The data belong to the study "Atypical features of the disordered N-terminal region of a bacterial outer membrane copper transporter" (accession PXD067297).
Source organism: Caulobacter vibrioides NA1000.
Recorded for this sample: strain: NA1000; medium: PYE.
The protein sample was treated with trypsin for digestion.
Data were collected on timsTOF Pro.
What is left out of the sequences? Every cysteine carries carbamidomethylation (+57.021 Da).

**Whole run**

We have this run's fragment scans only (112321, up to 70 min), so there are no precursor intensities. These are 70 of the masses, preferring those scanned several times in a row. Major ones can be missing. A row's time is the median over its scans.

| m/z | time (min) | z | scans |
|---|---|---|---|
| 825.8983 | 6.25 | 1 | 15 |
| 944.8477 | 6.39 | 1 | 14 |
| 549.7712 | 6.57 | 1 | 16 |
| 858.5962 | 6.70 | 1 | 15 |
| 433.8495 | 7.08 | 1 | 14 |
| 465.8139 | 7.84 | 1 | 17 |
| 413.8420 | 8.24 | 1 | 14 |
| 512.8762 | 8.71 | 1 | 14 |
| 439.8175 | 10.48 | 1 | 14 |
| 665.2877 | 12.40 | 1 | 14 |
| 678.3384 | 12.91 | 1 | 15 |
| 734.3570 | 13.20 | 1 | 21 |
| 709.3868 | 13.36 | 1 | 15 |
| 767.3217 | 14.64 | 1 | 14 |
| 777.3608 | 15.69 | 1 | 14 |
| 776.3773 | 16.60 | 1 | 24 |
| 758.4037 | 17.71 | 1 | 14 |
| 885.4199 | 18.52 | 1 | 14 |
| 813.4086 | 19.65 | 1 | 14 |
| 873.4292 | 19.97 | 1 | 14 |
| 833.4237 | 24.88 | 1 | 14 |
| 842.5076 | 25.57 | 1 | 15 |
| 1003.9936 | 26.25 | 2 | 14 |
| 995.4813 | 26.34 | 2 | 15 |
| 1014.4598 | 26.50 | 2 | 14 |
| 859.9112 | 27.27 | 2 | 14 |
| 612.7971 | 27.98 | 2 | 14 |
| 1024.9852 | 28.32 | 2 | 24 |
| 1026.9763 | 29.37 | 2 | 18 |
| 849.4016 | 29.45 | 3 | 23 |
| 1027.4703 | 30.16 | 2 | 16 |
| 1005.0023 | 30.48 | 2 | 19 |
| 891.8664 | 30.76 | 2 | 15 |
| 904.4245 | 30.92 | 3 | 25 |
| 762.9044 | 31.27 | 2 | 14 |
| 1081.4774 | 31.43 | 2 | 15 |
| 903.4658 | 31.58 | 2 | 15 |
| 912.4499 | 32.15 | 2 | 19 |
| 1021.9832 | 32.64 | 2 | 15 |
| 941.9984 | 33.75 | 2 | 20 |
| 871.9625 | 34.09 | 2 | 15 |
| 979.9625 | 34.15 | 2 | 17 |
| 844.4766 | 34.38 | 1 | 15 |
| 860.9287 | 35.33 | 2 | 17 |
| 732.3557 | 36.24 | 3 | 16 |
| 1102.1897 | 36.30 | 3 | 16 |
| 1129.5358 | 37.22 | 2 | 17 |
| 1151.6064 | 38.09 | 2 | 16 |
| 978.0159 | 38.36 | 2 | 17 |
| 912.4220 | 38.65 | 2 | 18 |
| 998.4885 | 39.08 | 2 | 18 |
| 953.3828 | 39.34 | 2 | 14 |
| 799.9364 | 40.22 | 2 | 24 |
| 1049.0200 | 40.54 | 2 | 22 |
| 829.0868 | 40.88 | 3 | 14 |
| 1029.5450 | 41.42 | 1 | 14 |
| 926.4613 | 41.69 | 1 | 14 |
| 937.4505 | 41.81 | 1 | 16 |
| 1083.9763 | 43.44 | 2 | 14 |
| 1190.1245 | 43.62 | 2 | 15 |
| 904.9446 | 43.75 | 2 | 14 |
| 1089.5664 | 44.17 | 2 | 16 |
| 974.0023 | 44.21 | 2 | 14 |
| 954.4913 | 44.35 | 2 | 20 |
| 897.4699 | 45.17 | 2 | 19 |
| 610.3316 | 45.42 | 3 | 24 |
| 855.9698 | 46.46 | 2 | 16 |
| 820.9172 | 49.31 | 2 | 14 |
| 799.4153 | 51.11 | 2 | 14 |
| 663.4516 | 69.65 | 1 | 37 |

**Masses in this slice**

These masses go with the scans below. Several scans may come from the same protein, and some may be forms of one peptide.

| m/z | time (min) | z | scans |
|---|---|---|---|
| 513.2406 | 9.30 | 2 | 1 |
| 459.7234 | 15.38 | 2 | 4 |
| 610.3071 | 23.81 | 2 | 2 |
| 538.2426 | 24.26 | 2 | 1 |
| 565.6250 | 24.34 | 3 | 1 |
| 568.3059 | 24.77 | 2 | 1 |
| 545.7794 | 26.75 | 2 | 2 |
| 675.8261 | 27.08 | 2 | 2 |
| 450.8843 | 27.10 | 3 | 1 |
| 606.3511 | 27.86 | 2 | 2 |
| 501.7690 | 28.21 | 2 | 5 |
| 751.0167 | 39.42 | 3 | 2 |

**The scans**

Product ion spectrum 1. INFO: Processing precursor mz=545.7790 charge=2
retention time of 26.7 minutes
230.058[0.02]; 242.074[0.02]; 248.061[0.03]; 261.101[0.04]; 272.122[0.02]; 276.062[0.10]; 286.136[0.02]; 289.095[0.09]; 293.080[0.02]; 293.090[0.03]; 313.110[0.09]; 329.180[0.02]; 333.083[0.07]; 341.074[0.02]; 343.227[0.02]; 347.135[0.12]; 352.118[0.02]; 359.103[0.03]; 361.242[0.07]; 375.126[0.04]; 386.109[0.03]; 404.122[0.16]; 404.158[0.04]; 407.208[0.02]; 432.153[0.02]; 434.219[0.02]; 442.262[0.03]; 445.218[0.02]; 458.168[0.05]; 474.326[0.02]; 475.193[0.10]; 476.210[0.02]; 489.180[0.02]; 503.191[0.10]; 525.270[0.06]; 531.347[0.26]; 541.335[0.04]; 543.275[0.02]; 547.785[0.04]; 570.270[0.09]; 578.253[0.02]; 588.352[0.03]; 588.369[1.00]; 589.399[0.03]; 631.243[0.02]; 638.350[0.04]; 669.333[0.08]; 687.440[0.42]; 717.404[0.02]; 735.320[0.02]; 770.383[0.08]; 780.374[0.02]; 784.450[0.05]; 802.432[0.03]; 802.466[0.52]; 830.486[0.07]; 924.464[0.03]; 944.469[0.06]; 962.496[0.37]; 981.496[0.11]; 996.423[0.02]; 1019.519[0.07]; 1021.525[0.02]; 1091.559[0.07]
Fragment matches:
y3	361.242
y4	474.326
y5	531.347
y6	588.369
y7	687.440
y8	802.466
y9	962.496
y10	1019.519
b3	289.095
b4	404.122
b5	503.191
y8-H2O	784.450
b4-H2O	386.109
a3	261.101
a5	475.193
internal DVG	272.122
internal CD	276.062
internal GGIT	329.180
internal GCD	333.083
internal GCDV	432.153
Best hit: AGCDVGGITLK [very high, 99%]
Source protein: 2-oxoglutarate dehydrogenase E1 component (sucA, A0A0H3C4B5)

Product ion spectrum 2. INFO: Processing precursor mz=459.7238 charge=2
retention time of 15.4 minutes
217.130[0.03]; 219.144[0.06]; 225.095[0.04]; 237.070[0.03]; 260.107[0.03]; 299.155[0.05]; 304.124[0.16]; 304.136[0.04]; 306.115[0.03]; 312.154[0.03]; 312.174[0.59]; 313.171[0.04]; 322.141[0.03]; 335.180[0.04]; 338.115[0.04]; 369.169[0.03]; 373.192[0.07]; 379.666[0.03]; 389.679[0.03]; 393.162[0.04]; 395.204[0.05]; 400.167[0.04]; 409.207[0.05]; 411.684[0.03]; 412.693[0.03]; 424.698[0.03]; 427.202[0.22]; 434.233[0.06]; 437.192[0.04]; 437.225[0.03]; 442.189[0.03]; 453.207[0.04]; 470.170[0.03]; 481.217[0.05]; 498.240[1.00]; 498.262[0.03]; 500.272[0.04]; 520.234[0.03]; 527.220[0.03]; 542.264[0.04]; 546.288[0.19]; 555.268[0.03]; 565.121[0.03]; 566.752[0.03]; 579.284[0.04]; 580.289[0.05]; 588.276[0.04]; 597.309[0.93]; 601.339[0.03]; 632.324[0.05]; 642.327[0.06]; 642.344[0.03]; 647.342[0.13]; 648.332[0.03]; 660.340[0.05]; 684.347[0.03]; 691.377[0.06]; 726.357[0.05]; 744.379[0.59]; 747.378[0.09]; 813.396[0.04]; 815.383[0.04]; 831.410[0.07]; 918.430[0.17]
Fragment matches:
y2	312.174
y3	427.202
y4	498.240
y5	597.309
y5++	299.155
y6	744.379
y7	831.410
b3	322.141
y4-NH3	481.217
y5-NH3	580.289
y6-H2O	726.357
y7-H2O	813.396
b3-H2O	304.124
Best hit: SSFVADHR [very high, 99%]
Source protein: N-carbamoylputrescine amidase (CCNA_00212, A0A0H3C689)

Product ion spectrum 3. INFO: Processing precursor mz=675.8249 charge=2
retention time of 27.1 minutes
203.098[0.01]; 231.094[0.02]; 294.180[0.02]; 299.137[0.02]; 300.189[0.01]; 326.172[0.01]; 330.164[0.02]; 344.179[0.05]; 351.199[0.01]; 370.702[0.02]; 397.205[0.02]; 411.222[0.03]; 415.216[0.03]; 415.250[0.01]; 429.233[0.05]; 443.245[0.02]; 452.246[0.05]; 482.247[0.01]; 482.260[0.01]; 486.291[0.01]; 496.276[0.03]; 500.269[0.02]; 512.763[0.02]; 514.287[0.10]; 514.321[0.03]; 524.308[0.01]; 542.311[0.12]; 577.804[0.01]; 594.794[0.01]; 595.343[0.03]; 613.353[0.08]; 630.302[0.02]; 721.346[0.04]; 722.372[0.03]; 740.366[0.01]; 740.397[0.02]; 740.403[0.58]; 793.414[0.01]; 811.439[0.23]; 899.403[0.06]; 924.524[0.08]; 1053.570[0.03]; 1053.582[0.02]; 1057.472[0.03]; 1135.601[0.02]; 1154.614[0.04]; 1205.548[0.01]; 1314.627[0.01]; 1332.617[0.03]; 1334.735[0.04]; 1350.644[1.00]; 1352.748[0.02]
Fragment matches:
y2	294.180
y3	351.199
y4	452.246
y7	721.346
y9++	512.763
b4	630.302
b7	899.403
b9	1057.472
a2	299.137
precursor	1350.644
Best hit: YYFRPGDTGFK [high, 90%]
Source protein: N-carbamoylputrescine amidase (CCNA_00212, A0A0H3C689)
Likely also present: VVTQLAPTPVGNR, 2+, precursor 676.39. Ions: b3 300.189, y7 740.403, y8 811.439, y9 924.524

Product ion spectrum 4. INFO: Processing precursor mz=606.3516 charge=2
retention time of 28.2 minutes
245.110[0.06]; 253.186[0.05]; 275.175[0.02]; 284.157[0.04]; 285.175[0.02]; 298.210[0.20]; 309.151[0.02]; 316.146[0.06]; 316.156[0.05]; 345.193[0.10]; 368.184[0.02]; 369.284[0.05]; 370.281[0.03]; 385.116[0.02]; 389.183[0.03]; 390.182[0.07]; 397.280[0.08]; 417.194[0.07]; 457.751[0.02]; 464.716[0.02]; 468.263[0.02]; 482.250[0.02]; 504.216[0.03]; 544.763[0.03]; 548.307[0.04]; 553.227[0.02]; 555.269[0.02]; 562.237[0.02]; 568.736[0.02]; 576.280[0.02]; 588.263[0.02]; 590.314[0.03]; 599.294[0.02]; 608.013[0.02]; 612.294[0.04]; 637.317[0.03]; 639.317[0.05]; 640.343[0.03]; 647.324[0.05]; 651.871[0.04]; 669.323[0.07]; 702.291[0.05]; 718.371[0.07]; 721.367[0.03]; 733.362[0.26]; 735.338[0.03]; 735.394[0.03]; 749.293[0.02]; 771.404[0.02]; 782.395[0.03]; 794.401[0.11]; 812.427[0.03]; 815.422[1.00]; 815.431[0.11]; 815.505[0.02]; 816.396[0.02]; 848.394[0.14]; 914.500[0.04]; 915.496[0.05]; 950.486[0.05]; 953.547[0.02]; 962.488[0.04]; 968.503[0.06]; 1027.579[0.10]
Fragment matches:
y5	590.314
y7	718.371
y8	815.422
y9	914.500
y9++	457.751
y10	1027.579
b3	298.210
b4	397.280
a4	369.284
Best hit: AILVPAGTENVK [very high, 99%]
Source protein: Acetyltransferase component of pyruvate dehydrogenase complex (CCNA_01803, A0A0H3C893)

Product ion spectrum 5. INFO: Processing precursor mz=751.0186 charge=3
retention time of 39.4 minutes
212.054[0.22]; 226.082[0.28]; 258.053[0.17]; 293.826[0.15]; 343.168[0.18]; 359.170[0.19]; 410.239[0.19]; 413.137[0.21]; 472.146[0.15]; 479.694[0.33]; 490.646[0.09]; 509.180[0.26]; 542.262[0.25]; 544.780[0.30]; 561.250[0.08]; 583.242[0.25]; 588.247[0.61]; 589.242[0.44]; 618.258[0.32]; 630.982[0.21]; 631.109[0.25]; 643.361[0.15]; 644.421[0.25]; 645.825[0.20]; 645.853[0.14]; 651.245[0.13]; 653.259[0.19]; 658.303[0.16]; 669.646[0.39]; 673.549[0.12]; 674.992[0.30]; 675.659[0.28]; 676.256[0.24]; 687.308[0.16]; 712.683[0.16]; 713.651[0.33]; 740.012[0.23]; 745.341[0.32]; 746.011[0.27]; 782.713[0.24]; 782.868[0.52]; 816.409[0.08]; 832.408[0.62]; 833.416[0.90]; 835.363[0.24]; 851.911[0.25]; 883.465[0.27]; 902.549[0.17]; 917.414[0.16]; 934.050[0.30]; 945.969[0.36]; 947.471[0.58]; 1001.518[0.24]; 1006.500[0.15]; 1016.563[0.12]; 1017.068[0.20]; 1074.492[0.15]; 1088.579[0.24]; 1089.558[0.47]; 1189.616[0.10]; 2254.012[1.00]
Fragment matches:
y5	643.361
y9	1088.579
y9++	544.780
y10	1189.616
y11++	645.825
y13++	782.868
y14++	832.408
y16++	945.969
y16+++	630.982
b5	588.247
b6	687.308
b4-NH3	472.146
precursor-NH3+++	745.341
Best hit: DNMQVVNCTTPANYFHALR [high, 90%]
Source protein: 2-oxoglutarate dehydrogenase E1 component (sucA, A0A0H3C4B5)

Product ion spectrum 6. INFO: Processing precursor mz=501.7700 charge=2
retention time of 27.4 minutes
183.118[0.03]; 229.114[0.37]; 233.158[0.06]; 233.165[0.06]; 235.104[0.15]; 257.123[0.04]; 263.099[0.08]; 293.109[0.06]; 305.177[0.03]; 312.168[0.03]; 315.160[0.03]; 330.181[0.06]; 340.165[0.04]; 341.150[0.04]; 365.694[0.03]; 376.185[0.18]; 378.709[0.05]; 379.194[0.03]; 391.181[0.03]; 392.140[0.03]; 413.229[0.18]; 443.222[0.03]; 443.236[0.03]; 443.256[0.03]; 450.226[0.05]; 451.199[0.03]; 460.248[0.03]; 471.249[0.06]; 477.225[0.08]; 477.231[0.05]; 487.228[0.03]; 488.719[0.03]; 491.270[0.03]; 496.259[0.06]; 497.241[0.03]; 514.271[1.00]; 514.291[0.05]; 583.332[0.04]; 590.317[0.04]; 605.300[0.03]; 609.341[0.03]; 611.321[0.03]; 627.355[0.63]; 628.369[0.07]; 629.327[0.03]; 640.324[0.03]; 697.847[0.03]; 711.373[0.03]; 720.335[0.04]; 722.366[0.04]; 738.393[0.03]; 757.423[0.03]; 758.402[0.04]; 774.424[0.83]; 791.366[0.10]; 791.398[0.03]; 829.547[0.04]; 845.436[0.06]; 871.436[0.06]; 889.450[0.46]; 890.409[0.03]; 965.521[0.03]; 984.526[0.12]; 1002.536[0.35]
Fragment matches:
y3	413.229
y4	514.271
y5	627.355
y6	774.424
y7	889.450
b3	376.185
b5	590.317
y4-H2O	496.259
y4-NH3	497.241
y5-H2O	609.341
y5-H2O++	305.177
y6-H2O++	378.709
y7-H2O	871.436
precursor	1002.536
internal DFLT	477.231
Best hit: LDFLTTHR [very high, 99%]
Source protein: N-carbamoylputrescine amidase (CCNA_00212, A0A0H3C689)

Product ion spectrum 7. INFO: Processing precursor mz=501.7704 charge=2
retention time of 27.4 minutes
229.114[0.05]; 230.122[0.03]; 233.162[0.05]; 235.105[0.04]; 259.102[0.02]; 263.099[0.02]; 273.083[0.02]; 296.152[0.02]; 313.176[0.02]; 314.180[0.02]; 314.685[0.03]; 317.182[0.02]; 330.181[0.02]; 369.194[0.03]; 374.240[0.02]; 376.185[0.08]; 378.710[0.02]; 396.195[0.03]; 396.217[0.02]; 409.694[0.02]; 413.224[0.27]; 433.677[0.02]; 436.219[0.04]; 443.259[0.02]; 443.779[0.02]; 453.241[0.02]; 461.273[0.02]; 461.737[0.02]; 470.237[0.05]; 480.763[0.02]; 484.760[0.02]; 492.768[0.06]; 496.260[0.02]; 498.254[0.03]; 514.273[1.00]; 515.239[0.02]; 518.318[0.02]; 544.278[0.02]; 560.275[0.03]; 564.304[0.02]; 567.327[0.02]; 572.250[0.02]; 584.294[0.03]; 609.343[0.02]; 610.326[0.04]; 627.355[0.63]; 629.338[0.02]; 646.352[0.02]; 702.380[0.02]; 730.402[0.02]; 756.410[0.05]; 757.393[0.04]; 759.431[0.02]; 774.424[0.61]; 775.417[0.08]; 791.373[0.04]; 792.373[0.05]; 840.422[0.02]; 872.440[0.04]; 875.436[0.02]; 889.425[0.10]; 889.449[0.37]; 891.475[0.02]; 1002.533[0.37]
Same precursor as scan 6 and at about the same time. Recurring here: that scan's b3, y3, y4, y5, y6 and y7.
Fragment matches:
y3	413.224
y4	514.273
y5	627.355
y5++	314.180
y6	774.424
y7	889.449
b2	229.114
b3	376.185
y3-NH3	396.195
y4-H2O	496.260
y5-H2O	609.343
y5-NH3	610.326
y6-H2O	756.410
y6-NH3	757.393
y6-H2O++	378.710
y7-H2O++	436.219
precursor-H2O++	492.768
precursor	1002.533
internal DF-CO	235.105
internal DF	263.099
internal LTTH	453.241
Best hit: LDFLTTHR [very high, 99%]
Source protein: N-carbamoylputrescine amidase (CCNA_00212, A0A0H3C689)

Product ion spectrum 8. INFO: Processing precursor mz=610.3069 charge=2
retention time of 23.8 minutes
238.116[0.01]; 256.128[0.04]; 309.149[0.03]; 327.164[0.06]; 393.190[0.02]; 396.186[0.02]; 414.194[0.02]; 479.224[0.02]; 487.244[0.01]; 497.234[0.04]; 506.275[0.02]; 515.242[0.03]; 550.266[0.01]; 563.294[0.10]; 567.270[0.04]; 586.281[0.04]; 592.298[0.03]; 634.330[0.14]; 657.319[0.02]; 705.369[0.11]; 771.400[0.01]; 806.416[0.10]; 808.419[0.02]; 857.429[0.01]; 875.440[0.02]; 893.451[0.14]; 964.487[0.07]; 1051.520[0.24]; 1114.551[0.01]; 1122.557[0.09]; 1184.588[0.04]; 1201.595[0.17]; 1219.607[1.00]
Fragment matches:
y3	393.190
y4	506.275
y5	563.294
y6	634.330
y7	705.369
y8	806.416
y9	893.451
y10	964.487
y11	1051.520
y12	1122.557
b3	256.128
b4	327.164
b5	414.194
b6	515.242
b7	586.281
b8	657.319
y9-H2O	875.440
b3-H2O	238.116
b5-H2O	396.186
b6-H2O	497.234
precursor	1219.607
Best hit: PASASTAAGLMSR [very high, 99%]
Source protein: 2-oxoglutarate dehydrogenase E1 component (sucA, A0A0H3C4B5)

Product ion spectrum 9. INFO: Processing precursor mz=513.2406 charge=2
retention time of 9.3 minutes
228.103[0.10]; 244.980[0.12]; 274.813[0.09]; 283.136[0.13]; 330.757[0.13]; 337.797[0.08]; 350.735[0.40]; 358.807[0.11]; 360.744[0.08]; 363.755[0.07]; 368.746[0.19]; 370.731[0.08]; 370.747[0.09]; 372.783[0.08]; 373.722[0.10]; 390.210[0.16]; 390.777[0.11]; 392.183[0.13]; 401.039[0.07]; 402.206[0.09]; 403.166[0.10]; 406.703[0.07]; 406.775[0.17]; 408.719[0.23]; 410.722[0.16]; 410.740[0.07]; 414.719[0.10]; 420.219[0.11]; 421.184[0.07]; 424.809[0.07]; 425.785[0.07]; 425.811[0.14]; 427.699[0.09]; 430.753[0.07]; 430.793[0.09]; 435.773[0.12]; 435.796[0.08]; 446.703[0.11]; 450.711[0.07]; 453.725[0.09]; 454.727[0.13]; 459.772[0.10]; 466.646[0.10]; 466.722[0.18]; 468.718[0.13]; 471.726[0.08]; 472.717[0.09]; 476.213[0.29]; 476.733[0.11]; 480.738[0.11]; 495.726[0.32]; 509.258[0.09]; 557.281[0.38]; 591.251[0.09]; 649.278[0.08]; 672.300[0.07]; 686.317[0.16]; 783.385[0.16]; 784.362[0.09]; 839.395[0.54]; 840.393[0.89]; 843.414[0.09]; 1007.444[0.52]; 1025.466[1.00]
Fragment matches:
y4	420.219
y5	557.281
y6	686.317
y7	783.385
y7++	392.183
y8	840.393
y4-H2O	402.206
y9-NH3++	476.213
precursor	1025.466
internal GPEH	421.184
Best hit: GQGPEHSSAR [very high, 99%]
Source protein: 2-oxoglutarate dehydrogenase E1 component (sucA, A0A0H3C4B5)

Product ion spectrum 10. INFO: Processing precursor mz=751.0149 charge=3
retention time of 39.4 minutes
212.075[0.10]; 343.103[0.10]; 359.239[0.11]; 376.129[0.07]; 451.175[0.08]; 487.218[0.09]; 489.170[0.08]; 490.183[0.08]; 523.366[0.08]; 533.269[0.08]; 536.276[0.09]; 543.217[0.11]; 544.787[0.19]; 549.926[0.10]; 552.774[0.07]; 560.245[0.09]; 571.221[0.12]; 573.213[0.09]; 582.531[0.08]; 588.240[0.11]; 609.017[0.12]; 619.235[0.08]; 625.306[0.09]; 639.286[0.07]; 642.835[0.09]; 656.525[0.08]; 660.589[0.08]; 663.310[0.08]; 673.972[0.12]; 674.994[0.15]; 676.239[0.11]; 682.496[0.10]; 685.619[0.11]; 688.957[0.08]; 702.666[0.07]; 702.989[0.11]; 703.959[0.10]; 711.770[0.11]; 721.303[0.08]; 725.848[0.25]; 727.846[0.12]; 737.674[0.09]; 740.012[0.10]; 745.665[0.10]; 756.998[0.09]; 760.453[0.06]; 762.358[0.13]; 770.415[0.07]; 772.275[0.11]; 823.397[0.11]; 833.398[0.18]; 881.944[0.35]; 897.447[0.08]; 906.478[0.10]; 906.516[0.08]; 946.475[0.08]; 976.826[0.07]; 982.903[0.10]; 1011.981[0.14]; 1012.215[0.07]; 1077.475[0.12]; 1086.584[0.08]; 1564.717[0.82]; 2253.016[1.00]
Fragment matches:
y3	359.239
y9++	544.787
y12++	725.848
y13	1564.717
y15++	881.944
b4	489.170
b5	588.240
y9-NH3++	536.276
y14-H2O++	823.397
b3-H2O	343.103
b5-NH3	571.221
a5	560.245
internal NCT	376.129
Best hit: DNMQVVNCTTPANYFHALR [high, 90%]
Source protein: 2-oxoglutarate dehydrogenase E1 component (sucA, A0A0H3C4B5)

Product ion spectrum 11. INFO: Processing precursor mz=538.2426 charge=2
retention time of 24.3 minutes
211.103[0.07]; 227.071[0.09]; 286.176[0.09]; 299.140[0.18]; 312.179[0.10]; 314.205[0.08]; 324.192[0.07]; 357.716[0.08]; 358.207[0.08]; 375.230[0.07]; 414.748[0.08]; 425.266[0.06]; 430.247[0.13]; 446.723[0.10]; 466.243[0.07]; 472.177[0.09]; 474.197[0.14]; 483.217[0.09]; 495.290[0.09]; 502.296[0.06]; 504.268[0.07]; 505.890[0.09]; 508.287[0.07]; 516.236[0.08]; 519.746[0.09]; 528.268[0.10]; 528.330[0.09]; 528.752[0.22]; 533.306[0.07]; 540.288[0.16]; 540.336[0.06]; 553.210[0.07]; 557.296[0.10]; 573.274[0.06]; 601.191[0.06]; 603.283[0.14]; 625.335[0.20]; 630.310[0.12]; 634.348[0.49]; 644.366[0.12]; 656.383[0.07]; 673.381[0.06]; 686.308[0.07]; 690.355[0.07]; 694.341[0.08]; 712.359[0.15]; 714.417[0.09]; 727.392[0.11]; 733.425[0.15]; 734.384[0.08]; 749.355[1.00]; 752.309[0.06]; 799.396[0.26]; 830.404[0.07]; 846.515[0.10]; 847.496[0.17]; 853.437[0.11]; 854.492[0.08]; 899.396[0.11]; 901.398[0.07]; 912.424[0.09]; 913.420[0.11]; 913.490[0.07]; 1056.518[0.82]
Fragment matches:
y7	749.355
y8	912.424
b3	474.197
b4	630.310
b7	899.396
a2	299.140
Best hit: YYFRPGDTG [very high, 98%]
Source protein: N-carbamoylputrescine amidase (CCNA_00212, A0A0H3C689)

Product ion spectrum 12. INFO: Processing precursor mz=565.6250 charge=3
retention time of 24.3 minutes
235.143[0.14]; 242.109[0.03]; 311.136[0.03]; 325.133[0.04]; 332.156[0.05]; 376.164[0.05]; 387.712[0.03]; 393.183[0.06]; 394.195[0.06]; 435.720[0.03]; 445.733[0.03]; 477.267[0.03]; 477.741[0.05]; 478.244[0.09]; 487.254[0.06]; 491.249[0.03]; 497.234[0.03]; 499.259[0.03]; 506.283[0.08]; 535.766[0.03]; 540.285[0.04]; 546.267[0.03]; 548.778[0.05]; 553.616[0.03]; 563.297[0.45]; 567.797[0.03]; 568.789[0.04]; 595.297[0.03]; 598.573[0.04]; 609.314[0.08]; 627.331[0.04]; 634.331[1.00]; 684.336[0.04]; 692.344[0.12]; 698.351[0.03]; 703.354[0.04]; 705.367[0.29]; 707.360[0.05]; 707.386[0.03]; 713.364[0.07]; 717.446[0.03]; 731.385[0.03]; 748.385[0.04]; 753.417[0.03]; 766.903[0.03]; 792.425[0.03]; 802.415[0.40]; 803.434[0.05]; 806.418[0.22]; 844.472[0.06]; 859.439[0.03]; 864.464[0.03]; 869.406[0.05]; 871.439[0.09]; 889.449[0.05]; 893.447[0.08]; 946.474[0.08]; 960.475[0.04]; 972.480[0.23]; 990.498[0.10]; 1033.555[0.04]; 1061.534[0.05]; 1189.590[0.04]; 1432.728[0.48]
Relative to scan 8, this peptide measures about 475.25 Da heavier. Recurring here: scan 8's y5, y6, y7, y8 and y9. Moved by the same mass: that scan's b3 to 731.385 (b7 here), b4 to 802.415 (b8 here), b5 to 889.449 (b9 here), b6 to 990.498 (b10 here), b7 to 1061.534 (b11 here).
Fragment matches:
y5	563.297
y6	634.331
y7	705.367
y8	806.418
y9	893.447
y15	1432.728
y15+++	478.244
b7	731.385
b8	802.415
b9	889.449
b10	990.498
b11	1061.534
b13	1189.590
b13++	595.297
y3-NH3	376.164
y5-NH3	546.267
y10-H2O	946.474
b6-NH3	627.331
b7-H2O	713.364
b9-H2O	871.439
b10-H2O	972.480
a2	235.143
Best hit: YVGRPASASTAAGLMSR [very high, 99%]
Source protein: 2-oxoglutarate dehydrogenase E1 component (sucA, A0A0H3C4B5)

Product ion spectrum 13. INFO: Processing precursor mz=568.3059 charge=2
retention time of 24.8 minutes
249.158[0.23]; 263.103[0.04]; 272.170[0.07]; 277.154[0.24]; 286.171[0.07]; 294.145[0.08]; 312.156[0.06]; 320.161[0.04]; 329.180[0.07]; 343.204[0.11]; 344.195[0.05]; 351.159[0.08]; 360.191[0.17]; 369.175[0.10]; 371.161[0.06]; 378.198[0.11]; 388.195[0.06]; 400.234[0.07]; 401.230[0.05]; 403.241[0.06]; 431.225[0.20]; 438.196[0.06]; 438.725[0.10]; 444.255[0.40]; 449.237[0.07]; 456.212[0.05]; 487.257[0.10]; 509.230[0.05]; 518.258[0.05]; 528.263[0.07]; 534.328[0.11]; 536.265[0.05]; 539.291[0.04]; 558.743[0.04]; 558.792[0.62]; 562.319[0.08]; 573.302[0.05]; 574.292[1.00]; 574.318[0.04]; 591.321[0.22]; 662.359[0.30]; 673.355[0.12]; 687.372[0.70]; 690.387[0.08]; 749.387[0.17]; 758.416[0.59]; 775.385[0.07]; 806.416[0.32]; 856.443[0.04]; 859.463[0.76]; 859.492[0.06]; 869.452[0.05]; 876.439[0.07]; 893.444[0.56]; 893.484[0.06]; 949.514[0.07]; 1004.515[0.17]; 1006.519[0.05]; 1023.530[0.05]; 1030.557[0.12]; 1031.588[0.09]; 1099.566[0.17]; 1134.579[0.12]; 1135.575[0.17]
Fragment matches:
y3	343.204
y4	400.234
y5	487.257
y6	574.292
y7	687.372
y7++	344.195
y8	758.416
y9	859.463
b2	277.154
b3	378.198
b4	449.237
b5	562.319
b9	949.514
y10-H2O	1004.515
b3-H2O	360.191
b4-H2O	431.225
b8-H2O	775.385
a2	249.158
a5	534.328
internal SSGR	388.195
Best hit: LYTALSSGRPA [very high, 99%]
Source protein: N-carbamoylputrescine amidase (CCNA_00212, A0A0H3C689)

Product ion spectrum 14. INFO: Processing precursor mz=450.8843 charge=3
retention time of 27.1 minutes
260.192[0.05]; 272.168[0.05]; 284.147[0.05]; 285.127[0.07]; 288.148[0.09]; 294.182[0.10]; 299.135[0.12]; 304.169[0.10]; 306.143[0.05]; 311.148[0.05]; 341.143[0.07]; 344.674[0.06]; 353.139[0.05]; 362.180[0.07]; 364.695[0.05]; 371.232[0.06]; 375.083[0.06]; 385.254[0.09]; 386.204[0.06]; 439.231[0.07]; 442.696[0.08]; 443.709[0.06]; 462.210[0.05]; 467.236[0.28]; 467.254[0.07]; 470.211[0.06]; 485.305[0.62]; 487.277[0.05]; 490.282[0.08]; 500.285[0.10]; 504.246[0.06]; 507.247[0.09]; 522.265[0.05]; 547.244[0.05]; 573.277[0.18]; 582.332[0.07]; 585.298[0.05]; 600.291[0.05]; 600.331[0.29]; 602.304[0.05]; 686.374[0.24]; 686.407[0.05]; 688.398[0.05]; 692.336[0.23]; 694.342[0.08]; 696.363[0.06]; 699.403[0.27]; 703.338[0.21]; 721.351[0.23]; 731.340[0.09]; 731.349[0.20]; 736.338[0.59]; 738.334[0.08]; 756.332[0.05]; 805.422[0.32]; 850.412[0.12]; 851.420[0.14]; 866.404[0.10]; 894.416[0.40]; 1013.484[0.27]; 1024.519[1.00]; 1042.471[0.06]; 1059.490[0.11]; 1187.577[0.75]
Fragment matches:
y2	294.182
y5++	284.147
y7	721.351
y8++	439.231
y9	1024.519
y10	1187.577
y7-H2O	703.338
y9-NH3++	504.246
y10-H2O++	585.298
a2	299.135
internal TGF	306.143
Best hit: YYFRPGDTGFK [very high, 98%]
Source protein: N-carbamoylputrescine amidase (CCNA_00212, A0A0H3C689)

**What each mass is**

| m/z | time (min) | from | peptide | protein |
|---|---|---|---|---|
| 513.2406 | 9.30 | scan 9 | GQGPEHSSAR | sucA |
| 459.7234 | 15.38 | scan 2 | SSFVADHR | N-carbamoylputrescine amidase (A0A0H3C689) |
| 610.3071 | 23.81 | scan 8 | PASASTAAGLMSR | sucA |
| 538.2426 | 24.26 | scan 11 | YYFRPGDTG | N-carbamoylputrescine amidase (A0A0H3C689) |
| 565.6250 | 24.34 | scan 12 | YVGRPASASTAAGLMSR | sucA |
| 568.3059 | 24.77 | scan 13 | LYTALSSGRPA | N-carbamoylputrescine amidase (A0A0H3C689) |
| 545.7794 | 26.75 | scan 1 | AGCDVGGITLK | sucA |
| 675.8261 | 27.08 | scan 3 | YYFRPGDTGFK | N-carbamoylputrescine amidase (A0A0H3C689) |
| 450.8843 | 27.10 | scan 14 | YYFRPGDTGFK | N-carbamoylputrescine amidase (A0A0H3C689) |
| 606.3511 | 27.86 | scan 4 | AILVPAGTENVK | Acetyltransferase component of pyruvate dehydrogenase complex (A0A0H3C893) |
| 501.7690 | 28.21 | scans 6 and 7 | LDFLTTHR | N-carbamoylputrescine amidase (A0A0H3C689) |
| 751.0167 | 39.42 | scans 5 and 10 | DNMQVVNCTTPANYFHALR | sucA |

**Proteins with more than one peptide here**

- Scans 1, 5, 8, 9, 10 and 12: 5 peptides of 2-oxoglutarate dehydrogenase E1 component (sucA, A0A0H3C4B5). These scans cover residues 766-775, 786-804, 852-862 and 957-973 of its 987 residues.
- Scans 2, 3, 6, 7, 11, 13 and 14: 5 peptides of N-carbamoylputrescine amidase (CCNA_00212, A0A0H3C689). These scans cover residues 130-140, 234-241, 262-269 and 282-292 of its 292 residues.